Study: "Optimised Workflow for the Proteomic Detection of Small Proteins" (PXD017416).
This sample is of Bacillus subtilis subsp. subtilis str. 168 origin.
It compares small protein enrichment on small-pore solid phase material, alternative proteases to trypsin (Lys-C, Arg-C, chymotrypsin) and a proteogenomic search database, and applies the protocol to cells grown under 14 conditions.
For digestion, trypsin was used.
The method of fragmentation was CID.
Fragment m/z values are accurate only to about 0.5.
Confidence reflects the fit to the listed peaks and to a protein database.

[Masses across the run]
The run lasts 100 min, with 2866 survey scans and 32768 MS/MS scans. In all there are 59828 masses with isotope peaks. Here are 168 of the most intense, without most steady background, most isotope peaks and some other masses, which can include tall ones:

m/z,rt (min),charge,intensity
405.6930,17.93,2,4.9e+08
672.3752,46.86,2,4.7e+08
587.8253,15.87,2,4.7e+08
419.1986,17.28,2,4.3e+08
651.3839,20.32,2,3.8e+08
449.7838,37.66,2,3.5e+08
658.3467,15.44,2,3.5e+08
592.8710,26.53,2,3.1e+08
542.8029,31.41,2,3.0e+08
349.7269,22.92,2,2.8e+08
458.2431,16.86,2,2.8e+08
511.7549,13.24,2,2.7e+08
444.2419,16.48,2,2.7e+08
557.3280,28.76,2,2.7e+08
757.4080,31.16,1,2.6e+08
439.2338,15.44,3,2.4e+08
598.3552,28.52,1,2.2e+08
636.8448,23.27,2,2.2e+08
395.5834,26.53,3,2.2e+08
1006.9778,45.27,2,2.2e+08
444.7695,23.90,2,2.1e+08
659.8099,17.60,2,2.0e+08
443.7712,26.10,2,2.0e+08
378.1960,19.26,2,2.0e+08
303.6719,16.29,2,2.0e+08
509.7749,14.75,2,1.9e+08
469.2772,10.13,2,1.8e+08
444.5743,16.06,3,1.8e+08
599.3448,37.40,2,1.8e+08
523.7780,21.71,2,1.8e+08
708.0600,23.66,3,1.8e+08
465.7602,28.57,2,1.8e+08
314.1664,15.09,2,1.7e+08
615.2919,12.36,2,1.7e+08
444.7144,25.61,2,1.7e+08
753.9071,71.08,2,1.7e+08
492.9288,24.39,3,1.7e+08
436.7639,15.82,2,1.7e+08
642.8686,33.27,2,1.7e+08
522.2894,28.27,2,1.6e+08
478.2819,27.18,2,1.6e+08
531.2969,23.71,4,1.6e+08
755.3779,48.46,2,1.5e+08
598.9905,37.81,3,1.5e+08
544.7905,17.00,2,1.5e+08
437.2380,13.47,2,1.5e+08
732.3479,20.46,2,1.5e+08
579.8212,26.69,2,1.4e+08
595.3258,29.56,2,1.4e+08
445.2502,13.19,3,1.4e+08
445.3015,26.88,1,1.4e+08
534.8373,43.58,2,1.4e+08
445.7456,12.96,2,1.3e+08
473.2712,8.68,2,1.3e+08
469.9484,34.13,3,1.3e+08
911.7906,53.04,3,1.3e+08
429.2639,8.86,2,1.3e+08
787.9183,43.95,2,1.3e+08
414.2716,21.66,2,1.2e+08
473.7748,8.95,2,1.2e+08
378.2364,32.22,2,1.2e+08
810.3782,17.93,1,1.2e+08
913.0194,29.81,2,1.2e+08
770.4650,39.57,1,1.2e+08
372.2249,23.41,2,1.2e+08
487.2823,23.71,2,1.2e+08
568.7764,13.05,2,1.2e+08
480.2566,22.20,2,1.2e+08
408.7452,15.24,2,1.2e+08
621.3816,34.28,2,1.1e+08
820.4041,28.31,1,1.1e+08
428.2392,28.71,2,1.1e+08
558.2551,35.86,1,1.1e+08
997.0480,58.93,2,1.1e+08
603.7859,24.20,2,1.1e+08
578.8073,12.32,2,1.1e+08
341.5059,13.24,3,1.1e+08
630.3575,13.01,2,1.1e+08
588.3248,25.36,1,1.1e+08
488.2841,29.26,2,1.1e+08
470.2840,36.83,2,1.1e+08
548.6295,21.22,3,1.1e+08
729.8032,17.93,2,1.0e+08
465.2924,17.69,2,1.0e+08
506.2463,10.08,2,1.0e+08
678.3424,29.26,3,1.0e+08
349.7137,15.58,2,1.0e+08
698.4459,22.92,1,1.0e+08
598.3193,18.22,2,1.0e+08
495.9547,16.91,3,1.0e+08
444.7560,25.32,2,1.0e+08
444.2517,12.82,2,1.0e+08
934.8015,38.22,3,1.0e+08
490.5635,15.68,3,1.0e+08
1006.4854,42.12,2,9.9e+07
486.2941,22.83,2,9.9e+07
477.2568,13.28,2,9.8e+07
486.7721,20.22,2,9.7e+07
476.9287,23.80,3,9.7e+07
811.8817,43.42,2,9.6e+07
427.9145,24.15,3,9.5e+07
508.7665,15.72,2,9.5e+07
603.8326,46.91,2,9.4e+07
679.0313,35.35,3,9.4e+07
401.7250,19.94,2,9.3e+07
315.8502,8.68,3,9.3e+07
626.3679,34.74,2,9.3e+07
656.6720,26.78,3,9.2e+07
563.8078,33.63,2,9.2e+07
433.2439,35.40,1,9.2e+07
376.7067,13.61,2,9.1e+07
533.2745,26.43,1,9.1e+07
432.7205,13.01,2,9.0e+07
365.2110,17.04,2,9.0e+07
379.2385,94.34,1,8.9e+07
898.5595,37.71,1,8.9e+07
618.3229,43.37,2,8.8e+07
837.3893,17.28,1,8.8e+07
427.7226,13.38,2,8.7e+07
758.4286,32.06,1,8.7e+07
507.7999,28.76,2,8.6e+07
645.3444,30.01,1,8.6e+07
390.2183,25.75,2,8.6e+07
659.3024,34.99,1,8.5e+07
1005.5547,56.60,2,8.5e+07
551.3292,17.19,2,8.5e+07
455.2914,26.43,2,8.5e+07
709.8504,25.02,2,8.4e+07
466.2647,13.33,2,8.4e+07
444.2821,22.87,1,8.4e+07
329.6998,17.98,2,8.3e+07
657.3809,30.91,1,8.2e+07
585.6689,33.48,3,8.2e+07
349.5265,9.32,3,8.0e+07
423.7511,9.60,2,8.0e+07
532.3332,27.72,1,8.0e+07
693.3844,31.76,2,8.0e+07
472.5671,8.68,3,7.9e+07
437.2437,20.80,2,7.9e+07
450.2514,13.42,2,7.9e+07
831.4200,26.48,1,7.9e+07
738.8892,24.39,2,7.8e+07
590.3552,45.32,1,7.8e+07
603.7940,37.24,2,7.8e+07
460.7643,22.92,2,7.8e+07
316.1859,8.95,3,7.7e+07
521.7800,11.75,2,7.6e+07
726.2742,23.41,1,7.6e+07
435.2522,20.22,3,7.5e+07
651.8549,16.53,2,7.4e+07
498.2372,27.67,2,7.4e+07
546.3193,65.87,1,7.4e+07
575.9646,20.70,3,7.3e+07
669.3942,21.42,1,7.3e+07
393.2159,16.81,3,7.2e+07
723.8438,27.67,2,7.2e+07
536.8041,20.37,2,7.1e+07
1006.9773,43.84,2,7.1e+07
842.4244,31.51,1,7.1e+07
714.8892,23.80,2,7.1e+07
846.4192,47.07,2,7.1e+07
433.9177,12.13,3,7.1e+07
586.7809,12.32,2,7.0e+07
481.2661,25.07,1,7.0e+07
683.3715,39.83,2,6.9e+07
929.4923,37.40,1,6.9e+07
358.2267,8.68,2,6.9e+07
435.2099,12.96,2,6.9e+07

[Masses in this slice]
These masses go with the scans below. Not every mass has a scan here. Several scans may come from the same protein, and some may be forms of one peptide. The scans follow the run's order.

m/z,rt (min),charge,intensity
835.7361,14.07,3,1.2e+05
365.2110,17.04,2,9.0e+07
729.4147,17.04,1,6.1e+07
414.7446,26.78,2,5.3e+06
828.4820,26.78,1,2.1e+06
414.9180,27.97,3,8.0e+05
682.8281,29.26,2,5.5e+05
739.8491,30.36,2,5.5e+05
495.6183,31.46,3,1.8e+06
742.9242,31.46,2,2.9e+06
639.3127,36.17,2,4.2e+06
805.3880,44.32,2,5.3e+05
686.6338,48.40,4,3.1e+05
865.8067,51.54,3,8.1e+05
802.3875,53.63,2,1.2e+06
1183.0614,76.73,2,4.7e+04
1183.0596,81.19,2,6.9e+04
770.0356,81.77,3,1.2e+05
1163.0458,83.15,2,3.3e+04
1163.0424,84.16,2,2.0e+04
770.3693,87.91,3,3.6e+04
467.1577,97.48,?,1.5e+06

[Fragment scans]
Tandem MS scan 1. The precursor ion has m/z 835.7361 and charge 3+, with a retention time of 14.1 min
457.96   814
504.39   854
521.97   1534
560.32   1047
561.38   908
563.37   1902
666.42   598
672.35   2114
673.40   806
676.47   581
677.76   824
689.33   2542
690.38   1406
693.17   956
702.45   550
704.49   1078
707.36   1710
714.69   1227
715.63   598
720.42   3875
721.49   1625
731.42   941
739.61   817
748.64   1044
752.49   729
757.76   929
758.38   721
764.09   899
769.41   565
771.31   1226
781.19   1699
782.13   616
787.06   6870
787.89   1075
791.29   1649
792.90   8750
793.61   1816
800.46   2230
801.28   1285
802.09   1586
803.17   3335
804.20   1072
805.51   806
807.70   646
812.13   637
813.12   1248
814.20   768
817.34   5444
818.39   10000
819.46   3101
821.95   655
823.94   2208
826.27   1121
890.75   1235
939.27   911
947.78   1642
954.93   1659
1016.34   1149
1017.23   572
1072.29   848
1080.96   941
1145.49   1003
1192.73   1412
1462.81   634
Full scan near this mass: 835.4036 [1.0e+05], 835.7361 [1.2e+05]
Fragment ions:
ion	m/z
y7^2+	457.96
y8^2+	521.97
y11^2+	693.17
b6-H2O	707.36
b18^3+ or y12-H2O^2+	748.64
y18^3+	764.09
b19^3+ or b13-H2O^2+	787.06
y13-H2O^2+	813.12
y13^2+	821.95
y14^2+	890.75
y15^2+	947.78
y16^2+	1016.34
y17^2+	1080.96
y18^2+	1145.49
b12	1462.81
Sequences that fit: {"SQEEHNHEELNDQLQVRRDK picked at isotope +1": 0.80, "SQEEHN(+0.98)HEELNDQLQVRRDK": 0.10}
The extra dalton could be deamidation or an isotope peak.

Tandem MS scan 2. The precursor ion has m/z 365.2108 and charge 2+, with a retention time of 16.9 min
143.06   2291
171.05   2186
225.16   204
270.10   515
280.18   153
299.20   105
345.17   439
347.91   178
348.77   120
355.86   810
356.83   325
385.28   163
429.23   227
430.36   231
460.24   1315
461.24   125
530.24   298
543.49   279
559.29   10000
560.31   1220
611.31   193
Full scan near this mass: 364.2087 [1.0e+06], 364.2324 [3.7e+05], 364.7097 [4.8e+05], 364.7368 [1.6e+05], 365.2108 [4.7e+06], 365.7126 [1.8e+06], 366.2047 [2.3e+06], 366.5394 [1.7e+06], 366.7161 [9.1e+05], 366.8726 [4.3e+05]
Fragment ions:
ion	m/z
a2	143.06
b2	171.05
b3	270.10
y3	345.17
p-H2O^2+	355.86
b4	385.28
y4	460.24
y4 13C	461.24
y5	559.29
y5 13C	560.31
Sequences that fit: {"GIVDPTK": 0.90}

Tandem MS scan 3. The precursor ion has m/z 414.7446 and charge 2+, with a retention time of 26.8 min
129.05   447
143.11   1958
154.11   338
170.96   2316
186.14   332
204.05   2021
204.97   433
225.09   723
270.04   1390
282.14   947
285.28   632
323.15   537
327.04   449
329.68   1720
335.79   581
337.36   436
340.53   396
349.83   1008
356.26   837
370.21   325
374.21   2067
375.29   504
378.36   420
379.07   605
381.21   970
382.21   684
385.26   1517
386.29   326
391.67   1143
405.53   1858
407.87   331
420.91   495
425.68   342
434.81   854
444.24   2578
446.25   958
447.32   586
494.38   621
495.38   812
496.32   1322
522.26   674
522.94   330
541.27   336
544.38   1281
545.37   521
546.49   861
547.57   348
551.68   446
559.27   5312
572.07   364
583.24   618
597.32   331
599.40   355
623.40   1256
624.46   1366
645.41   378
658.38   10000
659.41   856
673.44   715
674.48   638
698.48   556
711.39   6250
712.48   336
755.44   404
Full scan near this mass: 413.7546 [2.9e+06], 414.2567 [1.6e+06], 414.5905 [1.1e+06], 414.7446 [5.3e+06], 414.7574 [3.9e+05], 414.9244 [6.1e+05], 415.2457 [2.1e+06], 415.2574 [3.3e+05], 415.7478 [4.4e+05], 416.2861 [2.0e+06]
Against scan 2, this peptide measures about 99.07 Da heavier. Recurring here: that scan's b2, b3 and b4. Moved by the same mass: scan 2's y3 to 444.24 (y4 here), y4 to 559.27 (y5 here), y5 to 658.38 (y6 here).
Fragment ions:
ion	m/z
a2	143.11
b2	170.96
b3	270.04
y6^2+	329.68
b7^2+	356.26
b4	385.26
p-H2O^2+	405.53
y4	444.24
y5-H2O	541.27
y5	559.27
b6	583.24
y6	658.38
y6 13C	659.41
b7	711.39
b7 13C	712.48
Sequences that fit: {"GIVDPTKV": 0.99}

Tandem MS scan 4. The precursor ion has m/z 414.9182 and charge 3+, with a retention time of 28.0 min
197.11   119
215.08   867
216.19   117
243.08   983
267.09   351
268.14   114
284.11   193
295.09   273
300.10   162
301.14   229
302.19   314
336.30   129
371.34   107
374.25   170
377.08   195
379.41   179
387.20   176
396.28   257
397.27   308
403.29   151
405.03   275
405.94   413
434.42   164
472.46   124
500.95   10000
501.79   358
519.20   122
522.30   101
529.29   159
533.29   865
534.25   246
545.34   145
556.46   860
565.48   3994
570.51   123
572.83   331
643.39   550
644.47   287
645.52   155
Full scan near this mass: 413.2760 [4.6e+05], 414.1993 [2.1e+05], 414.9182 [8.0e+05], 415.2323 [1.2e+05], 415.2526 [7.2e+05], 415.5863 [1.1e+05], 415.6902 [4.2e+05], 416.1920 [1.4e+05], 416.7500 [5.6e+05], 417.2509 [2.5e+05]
Fragment ions:
ion	m/z
a2	215.08
b2	243.08
y9^2+	500.95
y10-H2O^2+	556.46
y10^2+	565.48
Sequences that fit: {"LEGSVIVERLK": 0.99}

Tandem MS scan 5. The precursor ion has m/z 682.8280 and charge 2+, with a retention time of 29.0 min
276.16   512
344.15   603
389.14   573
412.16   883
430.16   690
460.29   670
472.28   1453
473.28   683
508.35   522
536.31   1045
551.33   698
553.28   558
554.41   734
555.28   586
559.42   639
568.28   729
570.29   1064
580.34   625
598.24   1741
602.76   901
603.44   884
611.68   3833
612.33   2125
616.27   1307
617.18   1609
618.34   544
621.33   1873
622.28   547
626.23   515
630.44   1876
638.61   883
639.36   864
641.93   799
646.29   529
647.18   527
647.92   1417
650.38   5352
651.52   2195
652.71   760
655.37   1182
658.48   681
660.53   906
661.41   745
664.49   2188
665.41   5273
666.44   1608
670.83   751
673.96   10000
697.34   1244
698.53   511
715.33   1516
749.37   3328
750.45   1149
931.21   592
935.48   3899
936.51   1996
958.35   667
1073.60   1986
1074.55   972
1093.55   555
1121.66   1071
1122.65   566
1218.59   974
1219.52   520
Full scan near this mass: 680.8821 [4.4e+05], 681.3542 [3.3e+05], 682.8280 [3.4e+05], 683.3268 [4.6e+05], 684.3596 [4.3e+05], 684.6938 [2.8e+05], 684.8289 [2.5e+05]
Fragment ions:
ion	m/z
y2	276.16
y3	389.14
b5-H2O	412.16
b5	430.16
y4	536.31
b6-H2O	598.24
y10-H2O^2+	602.76
y10^2+	611.68
b6	616.27
y5	650.38
y5 13C	651.52
p-H2O^2+	673.96
b7-H2O	697.34
b7-H2O 13C	698.53
b7	715.33
y6	749.37
y6 13C	750.45
y7	935.48
y7 13C	936.51
b9-H2O	958.35
y9	1121.66
y9 13C	1122.65
b11	1218.59
b11 13C	1219.52
Sequences that fit: {"AATGEWVNM(+15.99)IEK": 0.99}

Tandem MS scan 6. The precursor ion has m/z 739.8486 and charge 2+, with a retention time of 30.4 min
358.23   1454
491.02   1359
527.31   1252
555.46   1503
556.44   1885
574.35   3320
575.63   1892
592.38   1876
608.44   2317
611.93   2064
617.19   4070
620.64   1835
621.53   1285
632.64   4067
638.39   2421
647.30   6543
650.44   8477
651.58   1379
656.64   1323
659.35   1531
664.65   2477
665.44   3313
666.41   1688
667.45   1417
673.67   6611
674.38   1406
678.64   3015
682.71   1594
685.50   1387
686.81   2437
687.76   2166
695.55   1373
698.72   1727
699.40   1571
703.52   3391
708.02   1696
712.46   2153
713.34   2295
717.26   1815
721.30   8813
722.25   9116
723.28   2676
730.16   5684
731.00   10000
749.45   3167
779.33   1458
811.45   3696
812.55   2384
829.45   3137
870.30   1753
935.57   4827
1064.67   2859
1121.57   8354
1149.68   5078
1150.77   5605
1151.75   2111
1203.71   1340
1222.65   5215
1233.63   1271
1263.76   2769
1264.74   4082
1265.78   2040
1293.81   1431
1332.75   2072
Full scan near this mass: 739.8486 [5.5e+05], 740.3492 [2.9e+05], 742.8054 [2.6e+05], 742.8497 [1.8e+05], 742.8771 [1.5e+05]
Relative to scan 5, this peptide measures about 114.04 Da heavier. The peaks in common include that scan's y5, y6, y7, y9 and y10^2+. Moved by the same mass: scan 5's b7 to 829.45 (b8 here), b11 to 1332.75 (b12 here).
Fragment ions:
ion	m/z
b4	358.23
b6-NH3	527.31
y10^2+	611.93
y11^2+	647.30
y5	650.44
y5 13C	651.58
b7-H2O	712.46
b7-NH3	713.34
p-H2O^2+	731.00
y6	749.45
b8-H2O	811.45
b8-H2O 13C	812.55
b8	829.45
y7	935.57
y8	1064.67
y9	1121.57
b11	1203.71
y10	1222.65
y11	1293.81
b12	1332.75
Sequences that fit: {"NAATGEWVNM(+15.99)IEK": 0.99}

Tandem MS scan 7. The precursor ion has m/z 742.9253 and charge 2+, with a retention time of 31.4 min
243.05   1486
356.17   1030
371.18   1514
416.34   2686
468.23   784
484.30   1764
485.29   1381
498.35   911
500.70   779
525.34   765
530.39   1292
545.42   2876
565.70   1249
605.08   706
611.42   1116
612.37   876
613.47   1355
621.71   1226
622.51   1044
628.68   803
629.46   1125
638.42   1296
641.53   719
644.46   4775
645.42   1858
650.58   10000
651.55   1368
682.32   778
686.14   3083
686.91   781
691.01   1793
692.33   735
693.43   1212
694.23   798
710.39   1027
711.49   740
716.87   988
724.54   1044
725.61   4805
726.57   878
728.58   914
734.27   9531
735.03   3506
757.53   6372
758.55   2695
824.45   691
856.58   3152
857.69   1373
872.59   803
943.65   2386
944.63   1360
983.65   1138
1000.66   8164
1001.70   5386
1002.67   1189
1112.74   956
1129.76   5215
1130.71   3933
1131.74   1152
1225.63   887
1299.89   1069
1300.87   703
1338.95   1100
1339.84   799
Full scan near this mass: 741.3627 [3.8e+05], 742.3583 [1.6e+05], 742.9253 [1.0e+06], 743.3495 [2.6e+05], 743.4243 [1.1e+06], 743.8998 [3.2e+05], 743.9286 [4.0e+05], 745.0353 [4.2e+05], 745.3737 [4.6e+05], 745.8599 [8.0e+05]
Fragment ions:
ion	m/z
b3	243.05
b4	356.17
y3	416.34
b5-NH3	468.23
b5	485.29
b6-NH3	525.34
y4	545.42
b7-H2O	611.42
b7	629.46
y12-H2O^2+	641.53
y5	644.46
y5 13C	645.42
y12^2+	650.58
y13^2+	686.14
b8-H2O	710.39
p-H2O^2+	734.27
y6	757.53
y6 13C	758.55
b9-NH3	824.45
y7	856.58
y7 13C	857.69
y8	943.65
y8 13C	944.63
y9-NH3	983.65
y9	1000.66
y9 13C	1001.70
y10	1129.76
y10 13C	1130.71
b12	1225.63
y12	1299.89
y12 13C	1300.87
Sequences that fit: {"NAGLEGSVIVERLK": 0.99}

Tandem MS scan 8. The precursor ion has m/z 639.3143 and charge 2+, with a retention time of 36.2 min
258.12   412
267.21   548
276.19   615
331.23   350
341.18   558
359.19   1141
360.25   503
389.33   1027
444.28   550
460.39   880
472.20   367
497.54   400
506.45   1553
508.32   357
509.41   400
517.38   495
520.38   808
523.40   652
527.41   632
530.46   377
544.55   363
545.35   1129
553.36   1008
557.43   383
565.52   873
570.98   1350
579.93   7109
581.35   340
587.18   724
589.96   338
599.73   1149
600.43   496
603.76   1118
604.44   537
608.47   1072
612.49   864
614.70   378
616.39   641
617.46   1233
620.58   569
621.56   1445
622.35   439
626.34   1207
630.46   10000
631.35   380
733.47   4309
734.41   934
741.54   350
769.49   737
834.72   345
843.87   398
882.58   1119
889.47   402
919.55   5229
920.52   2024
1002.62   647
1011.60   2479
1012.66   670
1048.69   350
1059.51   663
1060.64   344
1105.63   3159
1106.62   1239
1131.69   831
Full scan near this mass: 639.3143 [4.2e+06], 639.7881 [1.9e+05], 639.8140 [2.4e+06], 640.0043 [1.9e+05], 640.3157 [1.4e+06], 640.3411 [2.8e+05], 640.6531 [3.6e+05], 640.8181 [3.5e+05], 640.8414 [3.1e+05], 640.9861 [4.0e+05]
Against scan 5, this peptide measures about 87.03 Da lighter. Recurring here: that scan's y2 and y3. Moved by the same mass: scan 5's b11 to 1131.69 (b10 here).
Fragment ions:
ion	m/z
y2-H2O	258.12
y2	276.19
a4	331.23
b4-H2O	341.18
b4	359.19
y3	389.33
y7^2+	460.39
y4	520.38
b5-H2O	527.41
b5	545.35
y9^2+	553.36
y5-NH3	617.46
b6-H2O	626.34
p-H2O^2+	630.46
y6	733.47
y6 13C	734.41
b8	889.47
y7	919.55
y7 13C	920.52
b9	1002.62
y8	1048.69
y9	1105.63
y9 13C	1106.62
b10	1131.69
Sequences that fit: {"ATGEWVNMIEK": 0.99}

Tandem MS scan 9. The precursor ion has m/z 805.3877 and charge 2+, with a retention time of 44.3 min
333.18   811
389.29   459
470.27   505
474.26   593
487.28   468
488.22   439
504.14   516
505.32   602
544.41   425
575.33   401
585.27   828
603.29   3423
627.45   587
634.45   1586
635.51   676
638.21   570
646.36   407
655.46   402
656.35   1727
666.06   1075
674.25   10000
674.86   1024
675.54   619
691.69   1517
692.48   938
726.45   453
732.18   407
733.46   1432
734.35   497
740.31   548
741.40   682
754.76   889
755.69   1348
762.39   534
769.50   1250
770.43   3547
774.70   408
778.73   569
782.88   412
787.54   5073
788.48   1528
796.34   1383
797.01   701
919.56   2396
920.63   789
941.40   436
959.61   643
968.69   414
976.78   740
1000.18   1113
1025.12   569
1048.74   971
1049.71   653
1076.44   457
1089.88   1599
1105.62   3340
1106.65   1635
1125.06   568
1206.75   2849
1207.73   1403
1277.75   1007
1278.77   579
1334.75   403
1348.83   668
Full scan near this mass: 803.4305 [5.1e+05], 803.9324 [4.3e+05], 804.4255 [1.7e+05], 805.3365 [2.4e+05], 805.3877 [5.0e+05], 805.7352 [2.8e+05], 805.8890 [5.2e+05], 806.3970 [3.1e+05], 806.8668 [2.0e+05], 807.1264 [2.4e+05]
Compared with scan 8, the neutral mass is about 332.15 Da heavier. Shared peaks include scan 8's y3, y6, y7, y8 and y9. Shifted by that mass: scan 8's b9 to 1334.75 (b12 here).
Fragment ions:
ion	m/z
b3	333.18
y3	389.29
b5-H2O	487.28
b5	505.32
b6-H2O	544.41
y5	634.45
y5 13C	635.51
y12-H2O^2+	666.06
y12^2+	674.86
y6	733.46
y6 13C	734.35
p-H2O^2+	796.34
y7	919.56
y7 13C	920.63
b9-NH3	959.61
y8	1048.74
y8 13C	1049.71
y9	1105.62
y9 13C	1106.65
y10	1206.75
y10 13C	1207.73
y11	1277.75
y11 13C	1278.77
b12	1334.75
y12	1348.83
Sequences that fit: {"FNAATGEWVNMIEK": 0.99}

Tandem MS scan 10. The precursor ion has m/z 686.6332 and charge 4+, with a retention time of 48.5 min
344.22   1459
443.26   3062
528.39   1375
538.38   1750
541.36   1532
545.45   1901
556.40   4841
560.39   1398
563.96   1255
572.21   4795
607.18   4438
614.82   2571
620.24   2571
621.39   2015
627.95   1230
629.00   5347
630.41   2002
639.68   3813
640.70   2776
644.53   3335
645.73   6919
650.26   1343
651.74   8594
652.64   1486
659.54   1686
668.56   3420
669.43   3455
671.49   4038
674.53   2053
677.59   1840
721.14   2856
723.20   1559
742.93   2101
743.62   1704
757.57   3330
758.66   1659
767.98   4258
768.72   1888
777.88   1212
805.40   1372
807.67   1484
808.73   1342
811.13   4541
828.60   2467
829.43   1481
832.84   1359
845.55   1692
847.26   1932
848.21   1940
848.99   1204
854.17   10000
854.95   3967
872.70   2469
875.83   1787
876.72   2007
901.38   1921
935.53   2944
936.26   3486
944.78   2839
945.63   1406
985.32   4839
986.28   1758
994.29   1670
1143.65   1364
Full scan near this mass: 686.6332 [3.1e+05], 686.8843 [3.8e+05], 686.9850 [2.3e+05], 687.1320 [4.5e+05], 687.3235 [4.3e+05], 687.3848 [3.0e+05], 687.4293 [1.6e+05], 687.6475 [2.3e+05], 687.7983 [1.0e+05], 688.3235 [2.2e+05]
Compared with scan 7, this peptide measures about 1258.67 Da heavier. Shared peaks include scan 7's y4, y5 and y6.
Fragment ions:
ion	m/z
b4	443.26
y4-NH3	528.39
y4	545.45
b11^2+ or b18^3+	630.41
y5	644.53
b13^2+	723.20
y6	757.57
y6 13C	758.66
y21^3+	767.98
y22^3+	811.13
y16^2+	847.26
y23^3+	854.17
b16^2+	872.70
b17^2+	901.38
b18^2+	944.78
b19^2+	994.29
Sequences that fit: {"ALEEPIRQ(+0.98)IAHNAGLEGSVIVERLK": 0.75, "ALEEPIRQIAHN(+0.98)AGLEGSVIVERLK": 0.05, "ALEEPIR(+0.98)QIAHNAGLEGSVIVERLK": 0.05}
The site of the modification is ambiguous.

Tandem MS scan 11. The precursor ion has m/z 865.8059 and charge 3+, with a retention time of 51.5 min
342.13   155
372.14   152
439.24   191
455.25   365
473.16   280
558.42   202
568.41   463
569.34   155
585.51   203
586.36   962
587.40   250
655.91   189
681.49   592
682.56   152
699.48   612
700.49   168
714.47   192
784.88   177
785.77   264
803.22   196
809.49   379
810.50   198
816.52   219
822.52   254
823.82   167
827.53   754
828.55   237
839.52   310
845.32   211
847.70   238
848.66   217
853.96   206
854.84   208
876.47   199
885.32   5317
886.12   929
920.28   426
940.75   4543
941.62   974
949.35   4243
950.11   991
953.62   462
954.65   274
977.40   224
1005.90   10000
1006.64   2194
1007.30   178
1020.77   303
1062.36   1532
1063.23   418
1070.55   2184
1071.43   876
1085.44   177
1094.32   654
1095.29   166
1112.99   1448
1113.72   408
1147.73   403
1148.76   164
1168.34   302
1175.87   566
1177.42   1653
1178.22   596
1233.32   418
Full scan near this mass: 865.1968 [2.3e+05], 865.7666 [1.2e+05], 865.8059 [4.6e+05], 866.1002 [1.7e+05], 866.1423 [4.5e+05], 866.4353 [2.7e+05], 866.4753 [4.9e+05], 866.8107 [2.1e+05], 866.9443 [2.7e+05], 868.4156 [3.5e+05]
Fragment ions:
ion	m/z
b4-H2O	455.25
b4	473.16
b5-H2O	568.41
b5-H2O 13C	569.34
b5	586.36
b5 13C	587.40
b6-H2O	681.49
b6-H2O 13C	682.56
b6	699.48
b6 13C	700.49
b7-H2O	809.49
b7-H2O 13C	810.50
b7	827.53
b7 13C	828.55
y8-NH3	839.52
y16^2+	885.32
b16^2+	920.28
y17^2+	949.35
y9	953.62
y9 13C	954.65
y18^2+	1005.90
y19^2+	1062.36
y20^2+	1112.99
y11	1147.73
y11 13C	1148.76
y21^2+	1177.42
Sequences that fit: {"IEETLIQPTFIYGHPVEISPLAK": 0.99}

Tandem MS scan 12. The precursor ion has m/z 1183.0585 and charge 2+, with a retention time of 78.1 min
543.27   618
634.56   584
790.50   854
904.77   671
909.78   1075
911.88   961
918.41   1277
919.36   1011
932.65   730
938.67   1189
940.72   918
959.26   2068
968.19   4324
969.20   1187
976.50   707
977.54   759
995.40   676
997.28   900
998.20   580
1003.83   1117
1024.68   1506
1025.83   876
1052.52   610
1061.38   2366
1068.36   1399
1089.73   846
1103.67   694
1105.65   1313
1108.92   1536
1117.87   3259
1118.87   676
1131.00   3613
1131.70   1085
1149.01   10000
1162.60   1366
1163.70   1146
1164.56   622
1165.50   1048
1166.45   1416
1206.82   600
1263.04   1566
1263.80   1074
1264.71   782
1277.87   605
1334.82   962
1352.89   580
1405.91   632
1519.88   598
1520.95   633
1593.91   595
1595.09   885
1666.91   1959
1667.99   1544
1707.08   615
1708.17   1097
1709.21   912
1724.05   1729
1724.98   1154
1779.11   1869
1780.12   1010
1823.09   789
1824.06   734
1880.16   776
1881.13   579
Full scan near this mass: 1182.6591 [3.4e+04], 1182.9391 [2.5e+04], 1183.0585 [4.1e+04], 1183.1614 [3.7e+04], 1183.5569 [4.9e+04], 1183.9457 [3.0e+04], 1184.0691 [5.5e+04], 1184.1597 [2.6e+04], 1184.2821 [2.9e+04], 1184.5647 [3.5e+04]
Fragment ions:
ion	m/z
b5	543.27
y6	790.50
a9	932.65
y17^2+	940.72
y7	976.50
y18^2+	997.28
y8	1105.65
y9	1162.60
y9 13C	1163.70
y11	1334.82
y12	1405.91
y13	1519.88
y13 13C	1520.95
y14	1666.91
y14 13C	1667.99
y15-NH3	1707.08
y15	1724.05
y15 13C	1724.98
y16	1823.09
y16 13C	1824.06
y17	1880.16
y17 13C	1881.13
Sequences that fit: {"NEEIGVGFNAATGEWVNM(+57.02)IEK": 0.40, "NEEIGVGFNAATGEWVNMIE(+57.02)K": 0.25, "NEEIGVGFNAATGE(+57.02)WVNMIEK": 0.05}
The site of the modification is ambiguous.

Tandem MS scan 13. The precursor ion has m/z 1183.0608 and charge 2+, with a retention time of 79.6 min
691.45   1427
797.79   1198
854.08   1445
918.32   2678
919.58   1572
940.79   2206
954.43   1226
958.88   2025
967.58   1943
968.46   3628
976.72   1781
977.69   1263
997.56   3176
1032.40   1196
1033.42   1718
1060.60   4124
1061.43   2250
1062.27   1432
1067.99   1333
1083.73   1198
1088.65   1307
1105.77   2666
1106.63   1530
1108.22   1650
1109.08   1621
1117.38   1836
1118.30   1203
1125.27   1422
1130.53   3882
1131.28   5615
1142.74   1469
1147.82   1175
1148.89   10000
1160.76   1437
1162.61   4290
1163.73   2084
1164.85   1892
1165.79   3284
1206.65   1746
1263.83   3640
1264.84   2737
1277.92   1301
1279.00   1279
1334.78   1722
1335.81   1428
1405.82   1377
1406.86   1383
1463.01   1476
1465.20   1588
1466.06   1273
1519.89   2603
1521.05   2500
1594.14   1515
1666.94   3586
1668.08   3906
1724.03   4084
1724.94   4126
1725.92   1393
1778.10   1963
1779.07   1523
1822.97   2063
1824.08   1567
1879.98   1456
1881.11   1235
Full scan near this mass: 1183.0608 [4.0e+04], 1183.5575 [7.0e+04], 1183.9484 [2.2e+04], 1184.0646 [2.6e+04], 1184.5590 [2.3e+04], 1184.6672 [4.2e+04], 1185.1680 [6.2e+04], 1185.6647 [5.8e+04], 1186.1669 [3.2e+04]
Fragment ions:
ion	m/z
y5	691.45
y17^2+	940.79
y7	976.72
y7 13C	977.69
y8-NH3	1088.65
y8	1105.77
y8 13C	1106.63
y9	1162.61
y9 13C	1163.73
y10	1263.83
y10 13C	1264.84
y11	1334.78
y11 13C	1335.81
y12	1405.82
y12 13C	1406.86
y13	1519.89
y13 13C	1521.05
y14	1666.94
y14 13C	1668.08
y15	1724.03
y15 13C	1724.94
y16	1822.97
y16 13C	1824.08
y17	1879.98
y17 13C	1881.11
Sequences that fit: {"NEEIGVGFNAATGEWVNM(+57.02)IEK": 0.35, "NEEIGVGFNAATGEWVNMIE(+57.02)K": 0.25, "NEEIGVGFNAATGE(+57.02)WVNMIEK": 0.05}
The site of the modification is ambiguous.

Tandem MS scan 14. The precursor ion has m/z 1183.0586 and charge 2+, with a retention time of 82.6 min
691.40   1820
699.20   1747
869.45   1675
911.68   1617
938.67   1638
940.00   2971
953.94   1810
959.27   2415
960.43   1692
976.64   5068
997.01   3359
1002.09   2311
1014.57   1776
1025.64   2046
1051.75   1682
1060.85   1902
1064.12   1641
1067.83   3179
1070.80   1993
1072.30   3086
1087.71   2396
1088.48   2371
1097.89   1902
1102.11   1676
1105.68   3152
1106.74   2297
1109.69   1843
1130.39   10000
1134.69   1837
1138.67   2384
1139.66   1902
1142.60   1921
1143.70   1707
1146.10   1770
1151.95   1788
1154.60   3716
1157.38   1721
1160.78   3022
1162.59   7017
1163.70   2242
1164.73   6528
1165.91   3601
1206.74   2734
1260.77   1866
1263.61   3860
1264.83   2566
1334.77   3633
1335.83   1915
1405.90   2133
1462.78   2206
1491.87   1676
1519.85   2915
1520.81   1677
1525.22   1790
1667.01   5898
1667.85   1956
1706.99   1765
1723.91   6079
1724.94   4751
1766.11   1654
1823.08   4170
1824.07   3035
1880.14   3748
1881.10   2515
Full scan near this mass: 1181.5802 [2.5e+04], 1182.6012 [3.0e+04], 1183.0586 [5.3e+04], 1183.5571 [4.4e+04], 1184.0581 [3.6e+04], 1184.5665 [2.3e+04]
Fragment ions:
ion	m/z
y5	691.40
y7	976.64
y18^2+	997.01
b10-NH3	1014.57
y8-H2O	1087.71
y8	1105.68
y8 13C	1106.74
y9	1162.59
y9 13C	1163.70
b13	1260.77
y10	1263.61
y11	1334.77
y11 13C	1335.83
y12	1405.90
y13	1519.85
y13 13C	1520.81
y14	1667.01
y14 13C	1667.85
y15-NH3	1706.99
y15	1723.91
y15 13C	1724.94
y16	1823.08
y16 13C	1824.07
y17	1880.14
y17 13C	1881.10
Sequences that fit: {"NEEIGVGFNAATGEWVNM(+57.02)IEK": 0.40, "NEEIGVGFNAATGEWVNMIE(+57.02)K": 0.30}
The site of the modification is ambiguous.

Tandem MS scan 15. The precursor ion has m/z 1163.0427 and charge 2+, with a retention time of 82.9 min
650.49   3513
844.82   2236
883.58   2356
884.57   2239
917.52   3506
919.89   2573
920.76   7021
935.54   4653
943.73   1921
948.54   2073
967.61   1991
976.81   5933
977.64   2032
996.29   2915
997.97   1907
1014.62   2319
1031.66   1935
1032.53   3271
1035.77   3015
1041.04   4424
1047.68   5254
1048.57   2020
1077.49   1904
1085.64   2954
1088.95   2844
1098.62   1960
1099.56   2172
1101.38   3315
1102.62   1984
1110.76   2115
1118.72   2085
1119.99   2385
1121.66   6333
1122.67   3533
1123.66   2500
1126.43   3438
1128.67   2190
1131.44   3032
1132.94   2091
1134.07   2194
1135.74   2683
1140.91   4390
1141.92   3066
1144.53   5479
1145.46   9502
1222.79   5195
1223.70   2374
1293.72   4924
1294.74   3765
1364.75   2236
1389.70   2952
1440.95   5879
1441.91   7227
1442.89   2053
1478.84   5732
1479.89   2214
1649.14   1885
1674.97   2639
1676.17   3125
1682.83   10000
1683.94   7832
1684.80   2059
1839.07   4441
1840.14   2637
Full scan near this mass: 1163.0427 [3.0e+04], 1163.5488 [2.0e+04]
Fragment ions:
ion	m/z
y5	650.49
y7	935.54
y18-H2O^2+	967.61
y18^2+	976.81
b10-NH3	1014.62
b10	1031.66
y19^2+	1041.04
b11-NH3	1085.64
y9	1121.66
y9 13C	1122.67
y10	1222.79
y10 13C	1223.70
y11	1293.72
y11 13C	1294.74
y12	1364.75
b14	1389.70
y13	1478.84
y13 13C	1479.89
b16	1674.97
y15	1682.83
y15 13C	1683.94
y17	1839.07
y17 13C	1840.14
Sequences that fit: {"NEEIGVGFNAATGEWVNM(+15.99)IEK picked at isotope +1": 0.90}

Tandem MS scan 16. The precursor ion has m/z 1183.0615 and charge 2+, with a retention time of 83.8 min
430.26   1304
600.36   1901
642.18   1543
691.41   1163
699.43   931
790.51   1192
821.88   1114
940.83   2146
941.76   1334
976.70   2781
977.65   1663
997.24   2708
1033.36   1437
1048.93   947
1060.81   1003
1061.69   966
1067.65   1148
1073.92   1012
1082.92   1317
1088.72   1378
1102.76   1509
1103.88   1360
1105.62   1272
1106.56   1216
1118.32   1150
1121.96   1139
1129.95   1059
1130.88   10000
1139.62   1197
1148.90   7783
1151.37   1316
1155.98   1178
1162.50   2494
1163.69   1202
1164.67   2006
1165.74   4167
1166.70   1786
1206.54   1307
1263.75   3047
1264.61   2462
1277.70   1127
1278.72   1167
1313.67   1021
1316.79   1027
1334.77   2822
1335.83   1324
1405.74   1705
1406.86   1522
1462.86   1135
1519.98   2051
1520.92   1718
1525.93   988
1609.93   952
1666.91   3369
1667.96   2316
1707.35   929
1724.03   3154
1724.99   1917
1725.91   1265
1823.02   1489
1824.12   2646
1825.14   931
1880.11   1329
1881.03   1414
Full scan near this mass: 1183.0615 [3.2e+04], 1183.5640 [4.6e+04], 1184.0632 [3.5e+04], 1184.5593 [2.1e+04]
Fragment ions:
ion	m/z
y5	691.41
b7	699.43
y6	790.51
y17^2+	940.83
y7	976.70
y7 13C	977.65
y18^2+	997.24
y8-NH3	1088.72
b11	1102.76
y8	1105.62
y9	1162.50
y9 13C	1163.69
y10	1263.75
y10 13C	1264.61
y11-H2O	1316.79
y11	1334.77
y11 13C	1335.83
y12	1405.74
y12 13C	1406.86
y13	1519.98
y13 13C	1520.92
y14	1666.91
y14 13C	1667.96
y15	1724.03
y15 13C	1724.99
y16	1823.02
y17	1880.11
y17 13C	1881.03
Sequences that fit: {"NEEIGVGFNAATGEWVNM(+57.02)IEK": 0.40, "NEEIGVGFNAATGEWVNMIE(+57.02)K": 0.30}
The site of the modification is ambiguous.

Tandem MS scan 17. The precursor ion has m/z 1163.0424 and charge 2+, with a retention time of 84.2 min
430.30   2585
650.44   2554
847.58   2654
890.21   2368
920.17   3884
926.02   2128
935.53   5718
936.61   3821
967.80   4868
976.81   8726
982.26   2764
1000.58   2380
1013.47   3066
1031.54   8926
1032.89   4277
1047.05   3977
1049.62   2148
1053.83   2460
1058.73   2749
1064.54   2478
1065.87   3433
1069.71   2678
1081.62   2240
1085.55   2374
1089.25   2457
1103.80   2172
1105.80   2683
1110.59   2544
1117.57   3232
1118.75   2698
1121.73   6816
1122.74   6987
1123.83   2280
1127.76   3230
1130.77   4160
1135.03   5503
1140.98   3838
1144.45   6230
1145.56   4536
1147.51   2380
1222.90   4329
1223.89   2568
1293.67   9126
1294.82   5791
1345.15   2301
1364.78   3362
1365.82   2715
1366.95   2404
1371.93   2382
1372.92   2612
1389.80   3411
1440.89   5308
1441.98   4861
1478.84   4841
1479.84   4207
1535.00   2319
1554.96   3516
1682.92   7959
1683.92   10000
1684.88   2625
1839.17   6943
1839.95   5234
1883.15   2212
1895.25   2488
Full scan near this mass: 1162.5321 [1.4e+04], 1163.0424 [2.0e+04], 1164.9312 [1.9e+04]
Fragment ions:
ion	m/z
y5	650.44
y17^2+	920.17
y7	935.53
y7 13C	936.61
y18^2+	976.81
b10	1031.54
y8	1064.54
b11-NH3	1085.55
y20^2+	1105.80
y9	1121.73
y10	1222.90
y10 13C	1223.89
y11	1293.67
y11 13C	1294.82
y12	1364.78
y12 13C	1365.82
b14-H2O	1371.93
b14	1389.80
y13	1478.84
y13 13C	1479.84
y15	1682.92
y15 13C	1683.92
y17	1839.17
Sequences that fit: {"NEEIGVGFNAATGEWVNM(+15.99)IEK picked at isotope +1": 0.70, "NEEIGVGFN(+0.98)AATGEWVNM(+15.99)IEK": 0.05, "N(+0.98)EEIGVGFNAATGEWVNM(+15.99)IEK": 0.05}

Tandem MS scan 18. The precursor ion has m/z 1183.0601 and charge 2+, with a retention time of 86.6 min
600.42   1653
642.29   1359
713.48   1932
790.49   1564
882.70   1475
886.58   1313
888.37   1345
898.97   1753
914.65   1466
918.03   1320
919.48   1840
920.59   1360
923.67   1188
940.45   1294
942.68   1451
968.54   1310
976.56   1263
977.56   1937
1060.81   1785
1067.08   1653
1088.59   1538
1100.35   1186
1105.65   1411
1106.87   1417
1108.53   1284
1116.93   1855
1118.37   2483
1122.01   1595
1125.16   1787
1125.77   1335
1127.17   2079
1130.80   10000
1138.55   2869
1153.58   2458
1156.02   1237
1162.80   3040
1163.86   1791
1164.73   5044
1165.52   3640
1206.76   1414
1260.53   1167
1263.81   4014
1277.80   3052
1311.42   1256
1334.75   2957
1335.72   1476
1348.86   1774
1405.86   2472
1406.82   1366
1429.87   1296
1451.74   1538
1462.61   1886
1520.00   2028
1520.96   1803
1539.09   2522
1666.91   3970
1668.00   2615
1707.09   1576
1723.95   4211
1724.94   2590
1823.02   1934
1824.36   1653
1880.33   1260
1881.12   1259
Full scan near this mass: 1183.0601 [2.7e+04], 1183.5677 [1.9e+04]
Fragment ions:
ion	m/z
y6	790.49
b9-H2O	942.68
y7	976.56
y8	1105.65
y9	1162.80
y9 13C	1163.86
y10	1263.81
y11	1334.75
y11 13C	1335.72
y12	1405.86
y12 13C	1406.82
y13	1520.00
y13 13C	1520.96
y14	1666.91
y14 13C	1668.00
y15	1723.95
y15 13C	1724.94
y16	1823.02
Sequences that fit: {"NEEIGVGFNAATGEWVNM(+57.02)IEK": 0.30, "NEEIGVGFNAATGEWVNMIE(+57.02)K": 0.20, "NEEIGVGFNAATGE(+57.02)WVNMIEK": 0.10}
The site of the modification is ambiguous.

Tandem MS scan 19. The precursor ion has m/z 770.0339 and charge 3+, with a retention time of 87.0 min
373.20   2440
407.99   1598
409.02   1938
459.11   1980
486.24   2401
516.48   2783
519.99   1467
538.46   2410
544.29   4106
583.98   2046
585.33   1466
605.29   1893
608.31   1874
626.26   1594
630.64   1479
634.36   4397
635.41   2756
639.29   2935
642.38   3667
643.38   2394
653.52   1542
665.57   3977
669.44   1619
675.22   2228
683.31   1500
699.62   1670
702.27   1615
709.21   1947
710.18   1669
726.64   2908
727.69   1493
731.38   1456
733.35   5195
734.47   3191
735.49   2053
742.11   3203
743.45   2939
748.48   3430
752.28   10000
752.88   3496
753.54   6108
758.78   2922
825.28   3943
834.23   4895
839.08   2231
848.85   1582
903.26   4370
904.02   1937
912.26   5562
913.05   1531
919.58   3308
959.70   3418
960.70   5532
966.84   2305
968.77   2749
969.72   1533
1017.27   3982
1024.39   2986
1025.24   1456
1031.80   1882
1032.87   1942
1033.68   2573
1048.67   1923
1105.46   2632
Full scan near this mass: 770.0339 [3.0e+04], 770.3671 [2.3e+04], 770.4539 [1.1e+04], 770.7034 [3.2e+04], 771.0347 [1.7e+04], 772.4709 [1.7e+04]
Relative to scan 9, this peptide measures about 698.32 Da heavier. Shared peaks include scan 9's y5, y6, y7, y8, y9 and y12^2+.
Fragment ions:
ion	m/z
b3	373.20
b4	486.24
b10^2+	516.48
y5	634.36
y11^2+	639.29
b6	642.38
y12^2+	675.22
y6	733.35
y6 13C	734.47
y15^2+	834.23
y17^2+	912.26
y7	919.58
b18^2+ or b9	960.70
y18^2+	968.77
b19^2+	1017.27
y8	1048.67
y9	1105.46
Sequences that fit: {"NEEIGVGFNAATGEWVNMIEK": 0.99}

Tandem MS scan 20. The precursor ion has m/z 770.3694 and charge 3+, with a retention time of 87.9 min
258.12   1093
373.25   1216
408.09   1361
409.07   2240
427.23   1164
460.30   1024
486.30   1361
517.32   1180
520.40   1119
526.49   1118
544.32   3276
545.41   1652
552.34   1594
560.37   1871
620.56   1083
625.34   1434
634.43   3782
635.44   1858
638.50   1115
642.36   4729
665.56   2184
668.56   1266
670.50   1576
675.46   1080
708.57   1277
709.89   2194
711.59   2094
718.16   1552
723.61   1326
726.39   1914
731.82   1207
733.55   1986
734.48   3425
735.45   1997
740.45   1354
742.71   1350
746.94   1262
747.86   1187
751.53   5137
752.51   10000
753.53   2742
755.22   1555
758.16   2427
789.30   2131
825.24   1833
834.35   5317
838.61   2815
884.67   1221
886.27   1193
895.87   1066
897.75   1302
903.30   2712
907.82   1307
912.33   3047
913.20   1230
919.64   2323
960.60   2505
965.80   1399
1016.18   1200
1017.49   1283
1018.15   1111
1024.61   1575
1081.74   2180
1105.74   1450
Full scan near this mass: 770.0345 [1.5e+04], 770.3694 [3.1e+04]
Relative to scan 19, this peptide measures about 1.01 Da heavier. Recurring here: that scan's b6, b19^2+, y5, y6, y7, y9, y15^2+ and y17^2+.
Fragment ions:
ion	m/z
b3	373.25
b4	486.30
y4	520.40
b11^2+	552.34
b6-NH3	625.34
y5	634.43
y5 13C	635.44
b6	642.36
y6	733.55
b15^2+	789.30
y15^2+	834.35
b16^2+	838.61
y17^2+	912.33
y7	919.64
b19^2+	1017.49
y9	1105.74
Sequences that fit: {"NEEIGVGFN(+0.98)AATGEWVNMIEK": 0.60, "NEEIGVGFNAATGEWVNMIEK picked at isotope +1": 0.15}

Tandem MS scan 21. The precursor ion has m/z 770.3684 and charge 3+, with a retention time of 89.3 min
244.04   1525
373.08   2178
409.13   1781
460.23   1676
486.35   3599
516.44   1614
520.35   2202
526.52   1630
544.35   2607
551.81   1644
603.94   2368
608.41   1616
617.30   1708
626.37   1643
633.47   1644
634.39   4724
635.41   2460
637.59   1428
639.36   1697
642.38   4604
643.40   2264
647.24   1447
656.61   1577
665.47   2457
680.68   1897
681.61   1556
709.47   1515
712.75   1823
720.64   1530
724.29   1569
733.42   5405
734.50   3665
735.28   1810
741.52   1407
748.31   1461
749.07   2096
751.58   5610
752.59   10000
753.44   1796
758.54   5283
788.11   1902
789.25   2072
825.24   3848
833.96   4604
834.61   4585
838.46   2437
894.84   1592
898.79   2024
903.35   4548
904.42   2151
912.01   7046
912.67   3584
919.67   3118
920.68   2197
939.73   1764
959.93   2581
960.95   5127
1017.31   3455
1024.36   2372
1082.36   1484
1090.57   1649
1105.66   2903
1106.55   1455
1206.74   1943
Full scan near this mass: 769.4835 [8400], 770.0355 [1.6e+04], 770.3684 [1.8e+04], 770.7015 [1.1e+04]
Fragment ions:
ion	m/z
b3	373.08
b4	486.35
b10^2+	516.44
y4	520.35
b11^2+	551.81
y10^2+	603.94
y5	634.39
y5 13C	635.41
y11^2+	639.36
b6	642.38
b6 13C	643.40
y6	733.42
y15^2+	833.96
y17^2+	912.01
y7	919.67
y7 13C	920.68
b19^2+	1017.31
y9	1105.66
y9 13C	1106.55
y10	1206.74
Sequences that fit: {"NEEIGVGFNAATGEWVNMIEK picked at isotope +1": 0.90}

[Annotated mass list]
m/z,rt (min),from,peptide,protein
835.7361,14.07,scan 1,SQEEHNHEELNDQLQVRRDK picked at isotope +1 (uncertain),lysS
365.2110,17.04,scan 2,GIVDPTK,groEL
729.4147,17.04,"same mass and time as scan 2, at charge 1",GIVDPTK,groEL
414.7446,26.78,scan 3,GIVDPTKV,groEL
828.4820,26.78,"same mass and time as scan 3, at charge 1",GIVDPTKV,groEL
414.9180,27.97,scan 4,LEGSVIVERLK,groEL
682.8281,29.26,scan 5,AATGEWVNM(+15.99)IEK,groEL
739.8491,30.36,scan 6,NAATGEWVNM(+15.99)IEK,groEL
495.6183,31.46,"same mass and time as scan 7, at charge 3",NAGLEGSVIVERLK,groEL
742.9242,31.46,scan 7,NAGLEGSVIVERLK,groEL
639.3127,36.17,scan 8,ATGEWVNMIEK,groEL
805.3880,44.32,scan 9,FNAATGEWVNMIEK,groEL
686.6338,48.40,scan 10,ALEEPIRQ(+0.98)IAHNAGLEGSVIVERLK (site uncertain),groEL
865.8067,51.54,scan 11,IEETLIQPTFIYGHPVEISPLAK,lysS
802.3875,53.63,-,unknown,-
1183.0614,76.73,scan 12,NEEIGVGFNAATGEWVNM(+57.02)IEK (only a guess),"groEL, if the peptide is right"
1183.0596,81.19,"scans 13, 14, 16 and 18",NEEIGVGFNAATGEWVNM(+57.02)IEK (only a guess),"groEL, if the peptide is right"
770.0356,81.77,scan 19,NEEIGVGFNAATGEWVNMIEK,groEL
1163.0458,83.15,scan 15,NEEIGVGFNAATGEWVNM(+15.99)IEK picked at isotope +1,groEL
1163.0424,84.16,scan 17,NEEIGVGFNAATGEWVNM(+15.99)IEK picked at isotope +1 (modification uncertain),groEL
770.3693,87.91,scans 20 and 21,NEEIGVGFNAATGEWVNMIEK picked at isotope +1,groEL
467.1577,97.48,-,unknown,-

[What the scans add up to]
- Scans 1 and 11: 2 peptides of Lysine--tRNA ligase (lysS, P37477). These scans cover residues 2-21 and 375-397 of its 499 residues.
- Scans 2, 3, 4, 5, 6, 7, 8, 9, 10, 15, 17, 19 and 21: 10 peptides of Chaperonin GroEL (groEL, P28598). These scans cover residues 443-496 of its 544 residues. Scans 12, 13, 14, 16, 18 and 20 may belong here too.